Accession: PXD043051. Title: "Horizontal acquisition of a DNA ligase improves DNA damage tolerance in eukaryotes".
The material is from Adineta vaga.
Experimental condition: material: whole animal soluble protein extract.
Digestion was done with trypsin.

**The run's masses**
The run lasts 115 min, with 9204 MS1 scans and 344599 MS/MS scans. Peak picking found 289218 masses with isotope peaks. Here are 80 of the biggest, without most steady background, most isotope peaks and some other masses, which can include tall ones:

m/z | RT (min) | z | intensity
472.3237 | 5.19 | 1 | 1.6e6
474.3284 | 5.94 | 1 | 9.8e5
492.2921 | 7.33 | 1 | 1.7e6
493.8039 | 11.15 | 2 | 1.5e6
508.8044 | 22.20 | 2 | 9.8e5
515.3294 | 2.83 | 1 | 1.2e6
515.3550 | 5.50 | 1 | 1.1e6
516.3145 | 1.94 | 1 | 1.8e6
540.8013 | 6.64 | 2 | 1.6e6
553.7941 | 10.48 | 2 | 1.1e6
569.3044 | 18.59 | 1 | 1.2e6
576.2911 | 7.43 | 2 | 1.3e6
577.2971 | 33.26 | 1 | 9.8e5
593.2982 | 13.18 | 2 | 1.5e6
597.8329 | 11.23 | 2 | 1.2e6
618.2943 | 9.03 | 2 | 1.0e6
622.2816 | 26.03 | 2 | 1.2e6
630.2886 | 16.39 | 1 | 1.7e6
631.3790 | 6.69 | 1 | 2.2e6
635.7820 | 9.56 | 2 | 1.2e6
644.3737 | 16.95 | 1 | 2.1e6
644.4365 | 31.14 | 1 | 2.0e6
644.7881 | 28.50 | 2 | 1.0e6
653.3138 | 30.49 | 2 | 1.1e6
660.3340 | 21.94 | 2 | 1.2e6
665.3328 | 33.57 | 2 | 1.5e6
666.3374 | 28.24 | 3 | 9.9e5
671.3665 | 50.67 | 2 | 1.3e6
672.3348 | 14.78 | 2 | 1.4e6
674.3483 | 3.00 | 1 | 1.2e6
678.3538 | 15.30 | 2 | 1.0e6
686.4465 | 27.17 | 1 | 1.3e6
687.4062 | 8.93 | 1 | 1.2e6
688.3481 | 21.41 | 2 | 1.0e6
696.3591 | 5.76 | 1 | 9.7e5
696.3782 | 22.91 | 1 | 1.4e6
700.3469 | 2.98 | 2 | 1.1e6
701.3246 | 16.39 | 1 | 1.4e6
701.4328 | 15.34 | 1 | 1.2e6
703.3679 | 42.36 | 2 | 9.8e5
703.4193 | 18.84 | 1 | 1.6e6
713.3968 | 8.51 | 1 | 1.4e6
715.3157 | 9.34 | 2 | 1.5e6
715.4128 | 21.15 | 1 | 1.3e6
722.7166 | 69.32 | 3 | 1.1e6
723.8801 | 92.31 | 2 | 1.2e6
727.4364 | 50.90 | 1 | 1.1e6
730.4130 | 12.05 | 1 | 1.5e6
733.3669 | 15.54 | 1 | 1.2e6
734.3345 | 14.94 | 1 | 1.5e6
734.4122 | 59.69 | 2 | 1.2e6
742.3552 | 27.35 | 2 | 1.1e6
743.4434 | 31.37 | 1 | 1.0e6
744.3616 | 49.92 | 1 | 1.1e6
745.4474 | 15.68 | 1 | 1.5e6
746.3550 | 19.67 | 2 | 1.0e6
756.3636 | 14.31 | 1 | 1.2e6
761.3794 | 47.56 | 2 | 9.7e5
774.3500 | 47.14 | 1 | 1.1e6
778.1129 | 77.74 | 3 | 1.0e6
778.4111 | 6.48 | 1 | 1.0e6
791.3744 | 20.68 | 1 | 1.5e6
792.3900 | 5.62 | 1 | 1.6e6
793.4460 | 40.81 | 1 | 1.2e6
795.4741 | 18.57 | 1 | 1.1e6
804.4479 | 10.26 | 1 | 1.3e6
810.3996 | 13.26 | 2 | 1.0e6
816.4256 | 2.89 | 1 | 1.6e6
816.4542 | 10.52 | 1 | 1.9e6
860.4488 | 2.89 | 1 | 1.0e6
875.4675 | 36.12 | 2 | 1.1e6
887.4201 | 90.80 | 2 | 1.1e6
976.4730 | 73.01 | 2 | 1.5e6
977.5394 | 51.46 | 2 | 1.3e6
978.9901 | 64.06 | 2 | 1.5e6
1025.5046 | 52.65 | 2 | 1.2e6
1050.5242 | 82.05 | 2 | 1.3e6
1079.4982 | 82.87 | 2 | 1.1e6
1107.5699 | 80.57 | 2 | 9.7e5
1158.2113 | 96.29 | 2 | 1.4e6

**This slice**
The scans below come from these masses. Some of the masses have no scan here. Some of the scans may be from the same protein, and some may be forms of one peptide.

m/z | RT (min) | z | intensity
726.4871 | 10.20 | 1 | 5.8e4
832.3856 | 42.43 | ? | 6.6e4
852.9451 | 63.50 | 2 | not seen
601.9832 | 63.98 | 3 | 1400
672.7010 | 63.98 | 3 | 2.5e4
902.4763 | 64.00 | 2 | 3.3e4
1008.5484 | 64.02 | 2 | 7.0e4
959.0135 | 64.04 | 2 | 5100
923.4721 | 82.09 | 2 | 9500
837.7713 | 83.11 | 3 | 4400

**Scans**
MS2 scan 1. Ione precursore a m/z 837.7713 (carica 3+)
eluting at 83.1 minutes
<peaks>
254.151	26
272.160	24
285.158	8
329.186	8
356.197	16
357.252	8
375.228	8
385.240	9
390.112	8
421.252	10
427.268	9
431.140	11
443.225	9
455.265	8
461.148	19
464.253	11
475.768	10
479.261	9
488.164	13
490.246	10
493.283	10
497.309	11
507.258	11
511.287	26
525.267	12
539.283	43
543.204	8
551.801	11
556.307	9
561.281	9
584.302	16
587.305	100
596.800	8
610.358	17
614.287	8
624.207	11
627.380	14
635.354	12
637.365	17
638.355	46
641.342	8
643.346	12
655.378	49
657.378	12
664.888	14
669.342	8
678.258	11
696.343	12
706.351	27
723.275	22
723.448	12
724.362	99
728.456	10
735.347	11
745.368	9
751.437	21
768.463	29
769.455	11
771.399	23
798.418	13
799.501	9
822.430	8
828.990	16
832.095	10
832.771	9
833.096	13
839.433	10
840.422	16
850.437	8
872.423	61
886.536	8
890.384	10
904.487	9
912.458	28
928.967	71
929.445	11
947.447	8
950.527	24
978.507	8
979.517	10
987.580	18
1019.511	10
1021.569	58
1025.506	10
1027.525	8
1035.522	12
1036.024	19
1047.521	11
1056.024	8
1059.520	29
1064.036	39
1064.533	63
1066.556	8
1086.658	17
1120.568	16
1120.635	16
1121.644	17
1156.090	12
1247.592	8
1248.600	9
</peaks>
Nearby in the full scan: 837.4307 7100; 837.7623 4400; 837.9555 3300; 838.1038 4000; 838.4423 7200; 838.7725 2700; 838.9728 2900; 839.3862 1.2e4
Peak identities:
375.23: y3 +LDK
490.25: y4 +D
587.31: y5 +P
724.36: y6 +H
950.53: y8 +LI
475.77: y8 2+
1021.57: y9 +A
511.29: y9 2+
1120.64: y10 +V
872.42: y15 2+
928.97: y16 2+ +I
978.51: y17 2+ +V
1035.52: y18 2+ +N
1064.04: y19 2+ +G
1120.57: y20 2+ +L
1156.09: y21 2+ +A
272.16: b3 +LSA
385.24: b4 +L
556.31: b6 +GN
655.38: b7 +V
768.46: b8 +I
706.35: y6-H2O
254.15: b3-H2O
539.28: b6-NH3
637.37: b7-H2O
638.36: b7-NH3
751.44: b8-NH3
357.25: a4
627.38: a7
832.10: precursor-NH3 3+
285.16: int LGN
461.15: int AC[Carbamidomethyl]ND
1036.02: y18 2+ isotope
1064.53: y19 2+ isotope
1121.64: y10 isotope
Putative peptide: LSALGNVIAC[Carbamidomethyl]NDYVALIHPDLDK
Conf.: almost certain
From: Eukaryotic translation initiation factor 6 (EIF6, A0A814GM82, Adineta steineri)

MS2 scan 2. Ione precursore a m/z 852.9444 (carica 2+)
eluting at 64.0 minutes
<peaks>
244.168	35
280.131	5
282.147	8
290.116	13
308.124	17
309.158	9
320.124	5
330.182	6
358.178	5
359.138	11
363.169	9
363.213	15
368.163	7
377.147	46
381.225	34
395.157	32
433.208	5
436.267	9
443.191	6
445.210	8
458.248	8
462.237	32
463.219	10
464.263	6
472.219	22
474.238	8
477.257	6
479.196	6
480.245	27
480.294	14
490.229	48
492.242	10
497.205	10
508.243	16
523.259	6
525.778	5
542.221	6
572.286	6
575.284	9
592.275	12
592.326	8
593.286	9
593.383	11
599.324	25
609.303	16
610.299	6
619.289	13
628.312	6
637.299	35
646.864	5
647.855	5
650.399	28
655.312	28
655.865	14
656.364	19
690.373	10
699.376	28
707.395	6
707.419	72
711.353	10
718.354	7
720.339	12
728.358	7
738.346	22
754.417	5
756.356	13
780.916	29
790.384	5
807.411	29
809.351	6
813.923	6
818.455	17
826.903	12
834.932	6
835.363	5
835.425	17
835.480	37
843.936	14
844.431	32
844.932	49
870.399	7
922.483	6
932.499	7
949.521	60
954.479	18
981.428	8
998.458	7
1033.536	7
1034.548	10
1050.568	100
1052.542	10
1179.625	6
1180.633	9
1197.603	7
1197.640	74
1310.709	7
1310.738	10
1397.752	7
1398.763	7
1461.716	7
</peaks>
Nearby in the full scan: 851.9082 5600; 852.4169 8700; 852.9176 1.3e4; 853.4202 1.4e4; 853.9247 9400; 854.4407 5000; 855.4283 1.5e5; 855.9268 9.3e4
Peak identities:
244.17: y2 +PK
381.23: y3 +H
480.29: y4 +V
593.38: y5 +L
650.40: y6 +G
707.42: y7 +G
835.48: y8 +Q
949.52: y9 +N
1050.57: y10 +T
1197.64: y11 +F
599.32: y11 2+
1310.71: y12 +I
655.87: y12 2+
1397.75: y13 +S
699.38: y13 2+
780.92: y14 2+ +Y
308.12: b3 +GSY
395.16: b4 +S
508.24: b5 +I
655.31: b6 +F
756.36: b7 +T
870.40: b8 +N
998.46: b9 +Q
1461.72: b14
363.21: y3-H2O
818.46: y8-NH3
932.50: y9-NH3
1033.54: y10-NH3
1179.63: y11-H2O
646.86: y12-H2O 2+
690.37: y13-H2O 2+
290.12: b3-H2O
377.15: b4-H2O
490.23: b5-H2O
637.30: b6-H2O
738.35: b7-H2O
981.43: b9-NH3
280.13: a3
480.25: a5
728.36: a7
843.94: precursor-H2O 2+
844.43: precursor-NH3 2+
363.17: int FTN
656.36: y12 2+ isotope
844.93: precursor-NH3 2+ isotope
1398.76: y13 isotope
Putative peptide: GSYSIFTNQGGLVHPK
Conf.: almost certain
From: Eukaryotic translation initiation factor 6 (EIF6, A0A814GM82, Adineta steineri)

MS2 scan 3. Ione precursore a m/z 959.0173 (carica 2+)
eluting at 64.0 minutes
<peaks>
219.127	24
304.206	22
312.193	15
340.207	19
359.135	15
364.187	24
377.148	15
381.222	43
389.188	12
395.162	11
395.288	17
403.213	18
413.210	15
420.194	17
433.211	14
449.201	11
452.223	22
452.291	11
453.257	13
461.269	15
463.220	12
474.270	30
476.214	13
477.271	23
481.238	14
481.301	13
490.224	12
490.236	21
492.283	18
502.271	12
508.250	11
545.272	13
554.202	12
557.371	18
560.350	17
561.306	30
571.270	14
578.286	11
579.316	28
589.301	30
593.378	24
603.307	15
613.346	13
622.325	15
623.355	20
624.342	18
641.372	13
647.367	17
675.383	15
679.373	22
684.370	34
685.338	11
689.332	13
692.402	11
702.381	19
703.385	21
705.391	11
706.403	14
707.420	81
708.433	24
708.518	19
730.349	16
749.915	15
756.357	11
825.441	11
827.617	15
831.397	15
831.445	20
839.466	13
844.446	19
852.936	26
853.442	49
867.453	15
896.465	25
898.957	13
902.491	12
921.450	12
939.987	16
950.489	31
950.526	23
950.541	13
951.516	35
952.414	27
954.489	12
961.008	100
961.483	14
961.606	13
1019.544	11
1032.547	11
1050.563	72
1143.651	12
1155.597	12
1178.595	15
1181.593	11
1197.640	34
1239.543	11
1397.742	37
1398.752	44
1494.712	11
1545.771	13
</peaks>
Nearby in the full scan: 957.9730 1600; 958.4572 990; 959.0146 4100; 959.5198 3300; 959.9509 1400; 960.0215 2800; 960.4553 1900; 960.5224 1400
Compared with scan 2, this peptide measures about 212.15 Da heavier. Recurring here: that scan's y3, y5, y7, y10, y11 and y13. Shifted by that mass: that scan's b6 to 867.45 (b8 here).
Peak identities:
381.22: y3 +HPK
593.38: y5 +LV
707.42: y7 +GG
1050.56: y10 +TNQ
1197.64: y11 +F
1397.74: y13 +SI
852.94: y16 2+ +GSY
902.49: y17 2+ +V
867.45: b8
1032.55: y10-H2O
502.27: b5-H2O
589.30: b6-H2O
702.38: b7-H2O
839.47: a8
950.49: precursor-NH3 2+
364.19: int YSI
853.44: y16 2+ isotope
1398.75: y13 isotope
Putative peptide: LVGSYSIFTNQGGLVHPK
Conf.: highly likely
From: Eukaryotic translation initiation factor 6 (EIF6, A0A814GM82, Adineta steineri)

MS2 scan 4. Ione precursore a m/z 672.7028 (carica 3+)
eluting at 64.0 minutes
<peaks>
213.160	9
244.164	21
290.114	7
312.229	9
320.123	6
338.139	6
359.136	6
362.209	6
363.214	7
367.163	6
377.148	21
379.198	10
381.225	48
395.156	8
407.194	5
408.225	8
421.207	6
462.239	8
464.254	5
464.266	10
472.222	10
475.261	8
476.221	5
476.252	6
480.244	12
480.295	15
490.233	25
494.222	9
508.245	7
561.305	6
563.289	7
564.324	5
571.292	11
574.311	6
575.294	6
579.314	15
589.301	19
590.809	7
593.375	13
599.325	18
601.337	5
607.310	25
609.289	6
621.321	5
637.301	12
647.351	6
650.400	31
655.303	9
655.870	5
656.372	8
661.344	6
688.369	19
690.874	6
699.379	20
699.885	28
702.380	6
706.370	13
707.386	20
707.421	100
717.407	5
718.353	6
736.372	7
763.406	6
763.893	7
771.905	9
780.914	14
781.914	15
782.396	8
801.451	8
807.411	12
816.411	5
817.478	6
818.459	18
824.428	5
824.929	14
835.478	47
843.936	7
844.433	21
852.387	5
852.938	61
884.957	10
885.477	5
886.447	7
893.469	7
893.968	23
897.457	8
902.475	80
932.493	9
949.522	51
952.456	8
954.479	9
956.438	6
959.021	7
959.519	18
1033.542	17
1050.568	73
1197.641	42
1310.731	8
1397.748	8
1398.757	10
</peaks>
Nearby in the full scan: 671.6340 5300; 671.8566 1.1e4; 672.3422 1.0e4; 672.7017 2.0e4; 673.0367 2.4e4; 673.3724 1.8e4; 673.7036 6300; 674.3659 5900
Compared with scan 3, the neutral mass is about 99.07 Da heavier. The peaks in common include that scan's y3, y5, y7, y10, y11, y13, y16 2+ and y17 2+.
Peak identities:
244.16: y2 +PK
381.23: y3 +H
480.30: y4 +V
593.38: y5 +L
650.40: y6 +G
707.42: y7 +G
835.48: y8 +Q
949.52: y9 +N
475.26: y9 2+
1050.57: y10 +T
1197.64: y11 +F
599.33: y11 2+
1310.73: y12 +I
655.87: y12 2+
1397.75: y13 +S
699.38: y13 2+
780.91: y14 2+ +Y
824.43: y15 2+ +S
852.94: y16 2+ +G
902.48: y17 2+ +V
959.02: y18 2+ +L
213.16: b2 +VL
312.23: b3 +V
706.37: b7
363.21: y3-H2O
818.46: y8-NH3
932.49: y9-NH3
1033.54: y10-NH3
590.81: y11-NH3 2+
647.35: y12-NH3 2+
690.87: y13-NH3 2+
771.91: y14-H2O 2+
843.94: y16-H2O 2+
844.43: y16-NH3 2+
893.47: y17-H2O 2+
893.97: y17-NH3 2+
601.34: b6-H2O
688.37: b7-H2O
801.45: b8-H2O
362.21: int IFT
395.16: int GSYS
407.19: int VGSY
476.25: int IFTN
656.37: y12 2+ isotope
699.89: y13 2+ isotope
1398.76: y13 isotope
Putative peptide: VLVGSYSIFTNQGGLVHPK
Conf.: almost certain
From: Eukaryotic translation initiation factor 6 (EIF6, A0A814GM82, Adineta steineri)

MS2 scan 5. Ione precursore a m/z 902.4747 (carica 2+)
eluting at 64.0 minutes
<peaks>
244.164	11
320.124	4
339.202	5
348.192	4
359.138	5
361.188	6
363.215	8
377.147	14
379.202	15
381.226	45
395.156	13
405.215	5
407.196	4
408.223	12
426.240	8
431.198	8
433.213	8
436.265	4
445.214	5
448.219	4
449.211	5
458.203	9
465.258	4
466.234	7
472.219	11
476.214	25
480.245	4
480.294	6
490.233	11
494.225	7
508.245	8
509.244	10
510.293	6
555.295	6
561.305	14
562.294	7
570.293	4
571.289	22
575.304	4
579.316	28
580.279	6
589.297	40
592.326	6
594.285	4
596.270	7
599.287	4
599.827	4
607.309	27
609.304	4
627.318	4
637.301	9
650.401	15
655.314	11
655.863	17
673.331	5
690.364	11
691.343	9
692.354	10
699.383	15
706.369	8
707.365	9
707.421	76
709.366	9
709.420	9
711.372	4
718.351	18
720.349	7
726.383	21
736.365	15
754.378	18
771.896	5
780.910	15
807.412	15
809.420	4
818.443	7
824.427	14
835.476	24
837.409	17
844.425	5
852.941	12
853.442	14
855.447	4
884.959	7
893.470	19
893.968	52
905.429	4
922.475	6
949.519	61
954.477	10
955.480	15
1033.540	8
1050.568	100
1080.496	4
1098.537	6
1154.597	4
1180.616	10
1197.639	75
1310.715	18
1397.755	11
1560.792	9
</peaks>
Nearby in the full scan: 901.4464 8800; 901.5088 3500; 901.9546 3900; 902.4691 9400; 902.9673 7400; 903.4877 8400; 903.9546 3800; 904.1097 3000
Against scan 2, the neutral mass is about 99.06 Da heavier. Shared peaks include that scan's y9, y10, y11, y12, y12 2+, y13, y13 2+ and y14 2+. Shifted by that mass: scan 2's b3 to 407.20 (b4 here), b4 to 494.23 (b5 here), b5 to 607.31 (b6 here), b6 to 754.38 (b7 here), b14 to 1560.79 (b15 here).
Peak identities:
244.16: y2 +PK
381.23: y3 +H
480.29: y4 +V
650.40: y6 +GL
707.42: y7 +G
835.48: y8 +Q
949.52: y9 +N
1050.57: y10 +T
1197.64: y11 +F
1310.72: y12 +I
655.86: y12 2+
1397.76: y13 +S
699.38: y13 2+
780.91: y14 2+ +Y
824.43: y15 2+ +S
852.94: y16 2+ +G
407.20: b4
494.23: b5 +S
607.31: b6 +I
754.38: b7 +F
1560.79: b15
363.22: y3-H2O
818.44: y8-NH3
1033.54: y10-NH3
1180.62: y11-NH3
844.43: y16-NH3 2+
476.21: b5-H2O
589.30: b6-H2O
736.37: b7-H2O
837.41: b8-H2O
1080.50: b10-NH3
771.90: b15-H2O 2+
579.32: a6
726.38: a7
893.47: precursor-H2O 2+
893.97: precursor-NH3 2+
348.19: int SIF
395.16: int GSYS
853.44: y16 2+ isotope
Putative peptide: VGSYSIFTNQGGLVHPK
Conf.: almost certain
From: Eukaryotic translation initiation factor 6 (EIF6, A0A814GM82, Adineta steineri)

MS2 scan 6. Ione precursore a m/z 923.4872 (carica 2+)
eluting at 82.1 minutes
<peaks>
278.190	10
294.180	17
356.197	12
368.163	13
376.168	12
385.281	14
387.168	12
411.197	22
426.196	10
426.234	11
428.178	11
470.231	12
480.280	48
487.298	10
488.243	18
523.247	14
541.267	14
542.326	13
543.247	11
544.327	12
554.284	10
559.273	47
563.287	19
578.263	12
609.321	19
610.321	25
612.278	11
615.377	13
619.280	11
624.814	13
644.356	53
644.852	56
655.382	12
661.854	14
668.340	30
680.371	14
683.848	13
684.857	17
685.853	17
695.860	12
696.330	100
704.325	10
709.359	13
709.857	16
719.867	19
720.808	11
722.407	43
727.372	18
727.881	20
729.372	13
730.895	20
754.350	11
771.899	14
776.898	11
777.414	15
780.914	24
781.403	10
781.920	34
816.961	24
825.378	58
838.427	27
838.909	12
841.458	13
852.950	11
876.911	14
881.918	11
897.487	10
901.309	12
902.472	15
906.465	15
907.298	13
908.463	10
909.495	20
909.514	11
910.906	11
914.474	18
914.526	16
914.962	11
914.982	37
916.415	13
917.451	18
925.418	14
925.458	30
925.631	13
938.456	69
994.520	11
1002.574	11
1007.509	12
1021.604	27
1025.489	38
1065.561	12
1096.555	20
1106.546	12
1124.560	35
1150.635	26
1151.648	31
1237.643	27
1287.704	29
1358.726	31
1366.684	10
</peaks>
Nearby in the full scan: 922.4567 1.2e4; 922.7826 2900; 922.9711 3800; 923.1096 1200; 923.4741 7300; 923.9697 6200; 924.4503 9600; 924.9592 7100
Peak identities:
294.18: y2 +FK
480.28: y4 +SV
609.32: y5 +E
722.41: y6 +I
1021.60: y9 +ISV
1150.64: y10 +E
1287.70: y11 +H
644.36: y11 2+
1358.73: y12 +A
780.91: y14 2+ +TT
838.43: y15 2+ +D
488.24: b5
559.27: b6 +A
696.33: b7 +H
825.38: b8 +E
938.46: b9 +I
1025.49: b10 +S
1124.56: b11 +V
1237.64: b12 +I
1366.68: b13 +E
683.85: b13 2+
727.37: b14 2+ +S
776.90: b15 2+ +V
771.90: y14-H2O 2+
470.23: b5-H2O
541.27: b6-H2O
1106.55: b11-H2O
610.32: b12-H2O 2+
668.34: a7
914.47: precursor-H2O 2+
914.96: precursor-NH3 2+
411.20: int TTAH
644.85: y11 2+ isotope
914.98: precursor-H2O 2+ isotope
1151.65: y10 isotope
Putative peptide: GLDTTAHEISVIESVFK
Conf.: almost certain
From: Eukaryotic translation initiation factor 6 (EIF6, A0A814GM82, Adineta steineri)

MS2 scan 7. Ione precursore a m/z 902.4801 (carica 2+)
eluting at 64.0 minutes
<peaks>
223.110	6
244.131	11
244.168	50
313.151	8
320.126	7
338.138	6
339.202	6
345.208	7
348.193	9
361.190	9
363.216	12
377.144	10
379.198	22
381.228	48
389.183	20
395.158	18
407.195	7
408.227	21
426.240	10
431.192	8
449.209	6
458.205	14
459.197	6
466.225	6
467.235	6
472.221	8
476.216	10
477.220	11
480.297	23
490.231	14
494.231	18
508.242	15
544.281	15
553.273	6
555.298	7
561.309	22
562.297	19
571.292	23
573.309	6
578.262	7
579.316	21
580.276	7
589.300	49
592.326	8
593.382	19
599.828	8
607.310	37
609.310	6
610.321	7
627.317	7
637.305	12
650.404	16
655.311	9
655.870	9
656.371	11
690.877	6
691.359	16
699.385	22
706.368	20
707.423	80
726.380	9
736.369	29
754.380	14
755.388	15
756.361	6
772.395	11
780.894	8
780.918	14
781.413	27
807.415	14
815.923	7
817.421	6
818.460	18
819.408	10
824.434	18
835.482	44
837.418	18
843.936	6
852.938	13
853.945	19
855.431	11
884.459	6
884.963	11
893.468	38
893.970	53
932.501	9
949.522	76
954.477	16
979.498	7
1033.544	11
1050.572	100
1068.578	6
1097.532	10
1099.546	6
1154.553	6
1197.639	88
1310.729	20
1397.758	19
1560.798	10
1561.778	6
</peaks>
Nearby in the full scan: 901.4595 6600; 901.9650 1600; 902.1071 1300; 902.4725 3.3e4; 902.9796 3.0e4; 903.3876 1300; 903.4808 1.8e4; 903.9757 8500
The same precursor as scan 5 and at about the same time. Recurring here: scan 5's y11, y12, y12 2+, y13, y13 2+, y14 2+, y15 2+ and y16 2+.
Peak identities:
244.17: y2 +PK
381.23: y3 +H
480.30: y4 +V
593.38: y5 +L
650.40: y6 +G
707.42: y7 +G
835.48: y8 +Q
949.52: y9 +N
1050.57: y10 +T
1197.64: y11 +F
1310.73: y12 +I
655.87: y12 2+
1397.76: y13 +S
699.39: y13 2+
780.92: y14 2+ +Y
824.43: y15 2+ +S
852.94: y16 2+ +G
244.13: b3 +VGS
407.20: b4 +Y
494.23: b5 +S
607.31: b6 +I
754.38: b7 +F
855.43: b8 +T
1097.53: b10 +NQ
1154.55: b11 +G
1560.80: b15
780.89: b15 2+
363.22: y3-H2O
818.46: y8-NH3
932.50: y9-NH3
1033.54: y10-NH3
690.88: y13-NH3 2+
815.92: y15-NH3 2+
843.94: y16-H2O 2+
389.18: b4-H2O
476.22: b5-H2O
589.30: b6-H2O
736.37: b7-H2O
837.42: b8-H2O
772.40: b15-NH3 2+
379.20: a4
579.32: a6
893.47: precursor-H2O 2+
893.97: precursor-NH3 2+
320.13: int SYS-H2O
338.14: int SYS
348.19: int SIF
395.16: int GSYS
656.37: y12 2+ isotope
Putative peptide: VGSYSIFTNQGGLVHPK
Conf.: almost certain
From: Eukaryotic translation initiation factor 6 (EIF6, A0A814GM82, Adineta steineri)

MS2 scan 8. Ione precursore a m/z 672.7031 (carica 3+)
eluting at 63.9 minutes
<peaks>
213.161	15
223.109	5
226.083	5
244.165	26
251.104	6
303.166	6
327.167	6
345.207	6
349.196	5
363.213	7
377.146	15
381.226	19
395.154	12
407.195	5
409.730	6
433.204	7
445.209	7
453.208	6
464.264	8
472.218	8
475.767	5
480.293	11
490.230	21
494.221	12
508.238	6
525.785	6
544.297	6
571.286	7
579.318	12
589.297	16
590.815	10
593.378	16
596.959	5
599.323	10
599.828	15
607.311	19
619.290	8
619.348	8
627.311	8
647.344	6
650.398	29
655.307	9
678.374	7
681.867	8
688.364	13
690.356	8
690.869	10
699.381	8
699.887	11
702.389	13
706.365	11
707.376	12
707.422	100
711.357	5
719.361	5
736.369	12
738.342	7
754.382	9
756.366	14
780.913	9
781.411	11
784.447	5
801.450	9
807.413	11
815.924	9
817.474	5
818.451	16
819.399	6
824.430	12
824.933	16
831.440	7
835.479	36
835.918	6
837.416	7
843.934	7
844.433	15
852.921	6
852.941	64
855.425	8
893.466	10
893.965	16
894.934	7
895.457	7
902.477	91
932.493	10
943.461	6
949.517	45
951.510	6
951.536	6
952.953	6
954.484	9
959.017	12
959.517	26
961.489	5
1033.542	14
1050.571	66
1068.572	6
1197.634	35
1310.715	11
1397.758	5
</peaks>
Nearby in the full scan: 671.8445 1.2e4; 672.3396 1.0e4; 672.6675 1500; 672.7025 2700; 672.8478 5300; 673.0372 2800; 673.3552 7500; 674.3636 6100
The same precursor as scan 4 and at about the same time. Shared peaks include scan 4's y12, y13, y13 2+, y14 2+, y15 2+, y16 2+, y17 2+ and y18 2+.
Peak identities:
244.17: y2 +PK
381.23: y3 +H
480.29: y4 +V
593.38: y5 +L
650.40: y6 +G
707.42: y7 +G
835.48: y8 +Q
949.52: y9 +N
1050.57: y10 +T
525.79: y10 2+
1197.63: y11 +F
599.32: y11 2+
1310.72: y12 +I
1397.76: y13 +S
699.38: y13 2+
780.91: y14 2+ +Y
824.43: y15 2+ +S
852.94: y16 2+ +G
902.48: y17 2+ +V
959.02: y18 2+ +L
213.16: b2 +VL
619.35: b6
363.21: y3-H2O
818.45: y8-NH3
409.73: y8-NH3 2+
932.49: y9-NH3
1033.54: y10-NH3
590.82: y11-NH3 2+
690.87: y13-NH3 2+
815.92: y15-NH3 2+
843.93: y16-H2O 2+
844.43: y16-NH3 2+
893.47: y17-H2O 2+
893.97: y17-NH3 2+
688.36: b7-H2O
801.45: b8-H2O
223.11: int SY-CO
251.10: int SY
395.15: int GSYS
407.20: int VGSY
699.89: y13 2+ isotope
781.41: y14 2+ isotope
824.93: y15 2+ isotope
959.52: y18 2+ isotope
Putative peptide: VLVGSYSIFTNQGGLVHPK
Conf.: almost certain
From: Eukaryotic translation initiation factor 6 (EIF6, A0A814GM82, Adineta steineri)

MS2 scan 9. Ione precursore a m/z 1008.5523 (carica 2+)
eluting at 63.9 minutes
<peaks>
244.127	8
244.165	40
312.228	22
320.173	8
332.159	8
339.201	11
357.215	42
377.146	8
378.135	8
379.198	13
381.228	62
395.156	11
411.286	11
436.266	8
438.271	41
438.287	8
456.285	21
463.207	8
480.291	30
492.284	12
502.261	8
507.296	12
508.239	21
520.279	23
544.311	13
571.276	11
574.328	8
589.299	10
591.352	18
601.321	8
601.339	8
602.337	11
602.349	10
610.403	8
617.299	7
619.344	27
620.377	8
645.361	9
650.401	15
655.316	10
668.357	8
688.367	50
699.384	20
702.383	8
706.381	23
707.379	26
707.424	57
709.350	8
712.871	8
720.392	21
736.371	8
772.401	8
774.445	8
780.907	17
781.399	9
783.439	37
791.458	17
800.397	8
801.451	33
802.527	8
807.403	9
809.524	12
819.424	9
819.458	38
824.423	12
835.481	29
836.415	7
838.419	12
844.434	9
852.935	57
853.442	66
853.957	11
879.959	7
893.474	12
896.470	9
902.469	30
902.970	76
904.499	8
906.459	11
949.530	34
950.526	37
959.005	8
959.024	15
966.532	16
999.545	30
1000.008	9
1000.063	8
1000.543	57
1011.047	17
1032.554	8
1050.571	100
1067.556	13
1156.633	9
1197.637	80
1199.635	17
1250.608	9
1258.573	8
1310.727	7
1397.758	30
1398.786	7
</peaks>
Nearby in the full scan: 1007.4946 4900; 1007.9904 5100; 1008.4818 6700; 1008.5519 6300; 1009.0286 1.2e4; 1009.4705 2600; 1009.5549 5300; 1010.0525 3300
The same neutral mass as scan 8, at another charge and at about the same time. The peaks in common include that scan's y12, y13, y13 2+, y14 2+, y15 2+, y16 2+, y17 2+ and y18 2+.
Peak identities:
244.17: y2 +PK
381.23: y3 +H
480.29: y4 +V
650.40: y6 +GL
707.42: y7 +G
835.48: y8 +Q
949.53: y9 +N
1050.57: y10 +T
1197.64: y11 +F
1310.73: y12 +I
1397.76: y13 +S
699.38: y13 2+
780.91: y14 2+ +Y
824.42: y15 2+ +S
852.94: y16 2+ +G
902.47: y17 2+ +V
959.02: y18 2+ +L
312.23: b3 +VLV
456.29: b5 +GS
619.34: b6 +Y
706.38: b7 +S
819.46: b8 +I
966.53: b9 +F
1032.55: y10-H2O
772.40: y14-NH3 2+
844.43: y16-NH3 2+
893.47: y17-H2O 2+
438.27: b5-H2O
601.34: b6-H2O
688.37: b7-H2O
801.45: b8-H2O
591.35: a6
999.55: precursor-H2O 2+
244.13: int VGS
357.22: int LVGS
395.16: int GSYS
853.44: y16 2+ isotope
950.53: y9 isotope
Putative peptide: VLVGSYSIFTNQGGLVHPK
Conf.: almost certain
From: Eukaryotic translation initiation factor 6 (EIF6, A0A814GM82, Adineta steineri)

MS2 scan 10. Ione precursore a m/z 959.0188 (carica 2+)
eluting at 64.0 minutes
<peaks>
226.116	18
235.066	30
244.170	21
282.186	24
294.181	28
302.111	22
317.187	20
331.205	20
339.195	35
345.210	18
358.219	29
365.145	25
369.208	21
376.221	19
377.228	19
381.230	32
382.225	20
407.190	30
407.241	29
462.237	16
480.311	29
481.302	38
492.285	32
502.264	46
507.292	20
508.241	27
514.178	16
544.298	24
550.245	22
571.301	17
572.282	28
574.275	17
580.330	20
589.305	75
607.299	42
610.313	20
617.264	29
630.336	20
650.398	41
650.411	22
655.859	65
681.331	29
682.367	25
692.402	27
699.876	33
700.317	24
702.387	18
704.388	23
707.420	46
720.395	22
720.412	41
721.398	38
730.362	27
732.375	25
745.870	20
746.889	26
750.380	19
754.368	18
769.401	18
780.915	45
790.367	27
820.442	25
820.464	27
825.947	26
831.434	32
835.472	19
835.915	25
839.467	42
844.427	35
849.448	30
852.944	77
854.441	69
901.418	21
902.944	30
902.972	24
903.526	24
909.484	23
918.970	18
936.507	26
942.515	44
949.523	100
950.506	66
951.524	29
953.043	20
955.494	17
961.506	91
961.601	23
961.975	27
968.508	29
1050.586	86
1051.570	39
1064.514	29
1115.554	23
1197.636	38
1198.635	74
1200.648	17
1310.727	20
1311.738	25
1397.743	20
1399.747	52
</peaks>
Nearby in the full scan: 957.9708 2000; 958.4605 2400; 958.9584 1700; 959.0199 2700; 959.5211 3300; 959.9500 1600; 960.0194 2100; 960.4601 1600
Same precursor as scan 3 and at about the same time. Shared peaks include that scan's y3, y7, y10, y11, y13 and y16 2+.
Peak identities:
244.17: y2 +PK
381.23: y3 +H
650.40: y6 +GLV
707.42: y7 +G
835.47: y8 +Q
949.52: y9 +N
1050.59: y10 +T
1197.64: y11 +F
1310.73: y12 +I
655.86: y12 2+
1397.74: y13 +S
780.92: y14 2+ +Y
852.94: y16 2+ +GS
607.30: b6
720.40: b7 +I
968.51: b9 +FT
844.43: y16-NH3 2+
502.26: b5-H2O
589.31: b6-H2O
702.39: b7-H2O
849.45: b8-H2O
692.40: a7
950.51: precursor-NH3 2+
407.19: int VGSY
407.24: int GLVH
1311.74: y12 isotope
Putative peptide: LVGSYSIFTNQGGLVHPK
Conf.: almost certain
From: Eukaryotic translation initiation factor 6 (EIF6, A0A814GM82, Adineta steineri)

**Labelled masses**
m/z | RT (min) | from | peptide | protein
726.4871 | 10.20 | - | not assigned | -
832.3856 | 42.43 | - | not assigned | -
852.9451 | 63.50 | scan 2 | GSYSIFTNQGGLVHPK | EIF6
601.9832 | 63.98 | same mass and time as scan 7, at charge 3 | VGSYSIFTNQGGLVHPK | EIF6
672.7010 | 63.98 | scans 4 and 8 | VLVGSYSIFTNQGGLVHPK | EIF6
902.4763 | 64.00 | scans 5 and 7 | VGSYSIFTNQGGLVHPK | EIF6
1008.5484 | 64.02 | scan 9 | VLVGSYSIFTNQGGLVHPK | EIF6
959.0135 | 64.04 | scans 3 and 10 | LVGSYSIFTNQGGLVHPK | EIF6
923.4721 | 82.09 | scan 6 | GLDTTAHEISVIESVFK | EIF6
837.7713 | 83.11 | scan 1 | LSALGNVIAC[Carbamidomethyl]NDYVALIHPDLDK | EIF6

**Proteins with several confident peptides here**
- Scans 1, 2, 3, 4, 5, 6, 7, 8, 9 and 10: 6 peptides of Eukaryotic translation initiation factor 6 (EIF6, A0A814GM82, Adineta steineri). These scans cover residues 101-123, 146-164 and 207-223 of its 254 residues.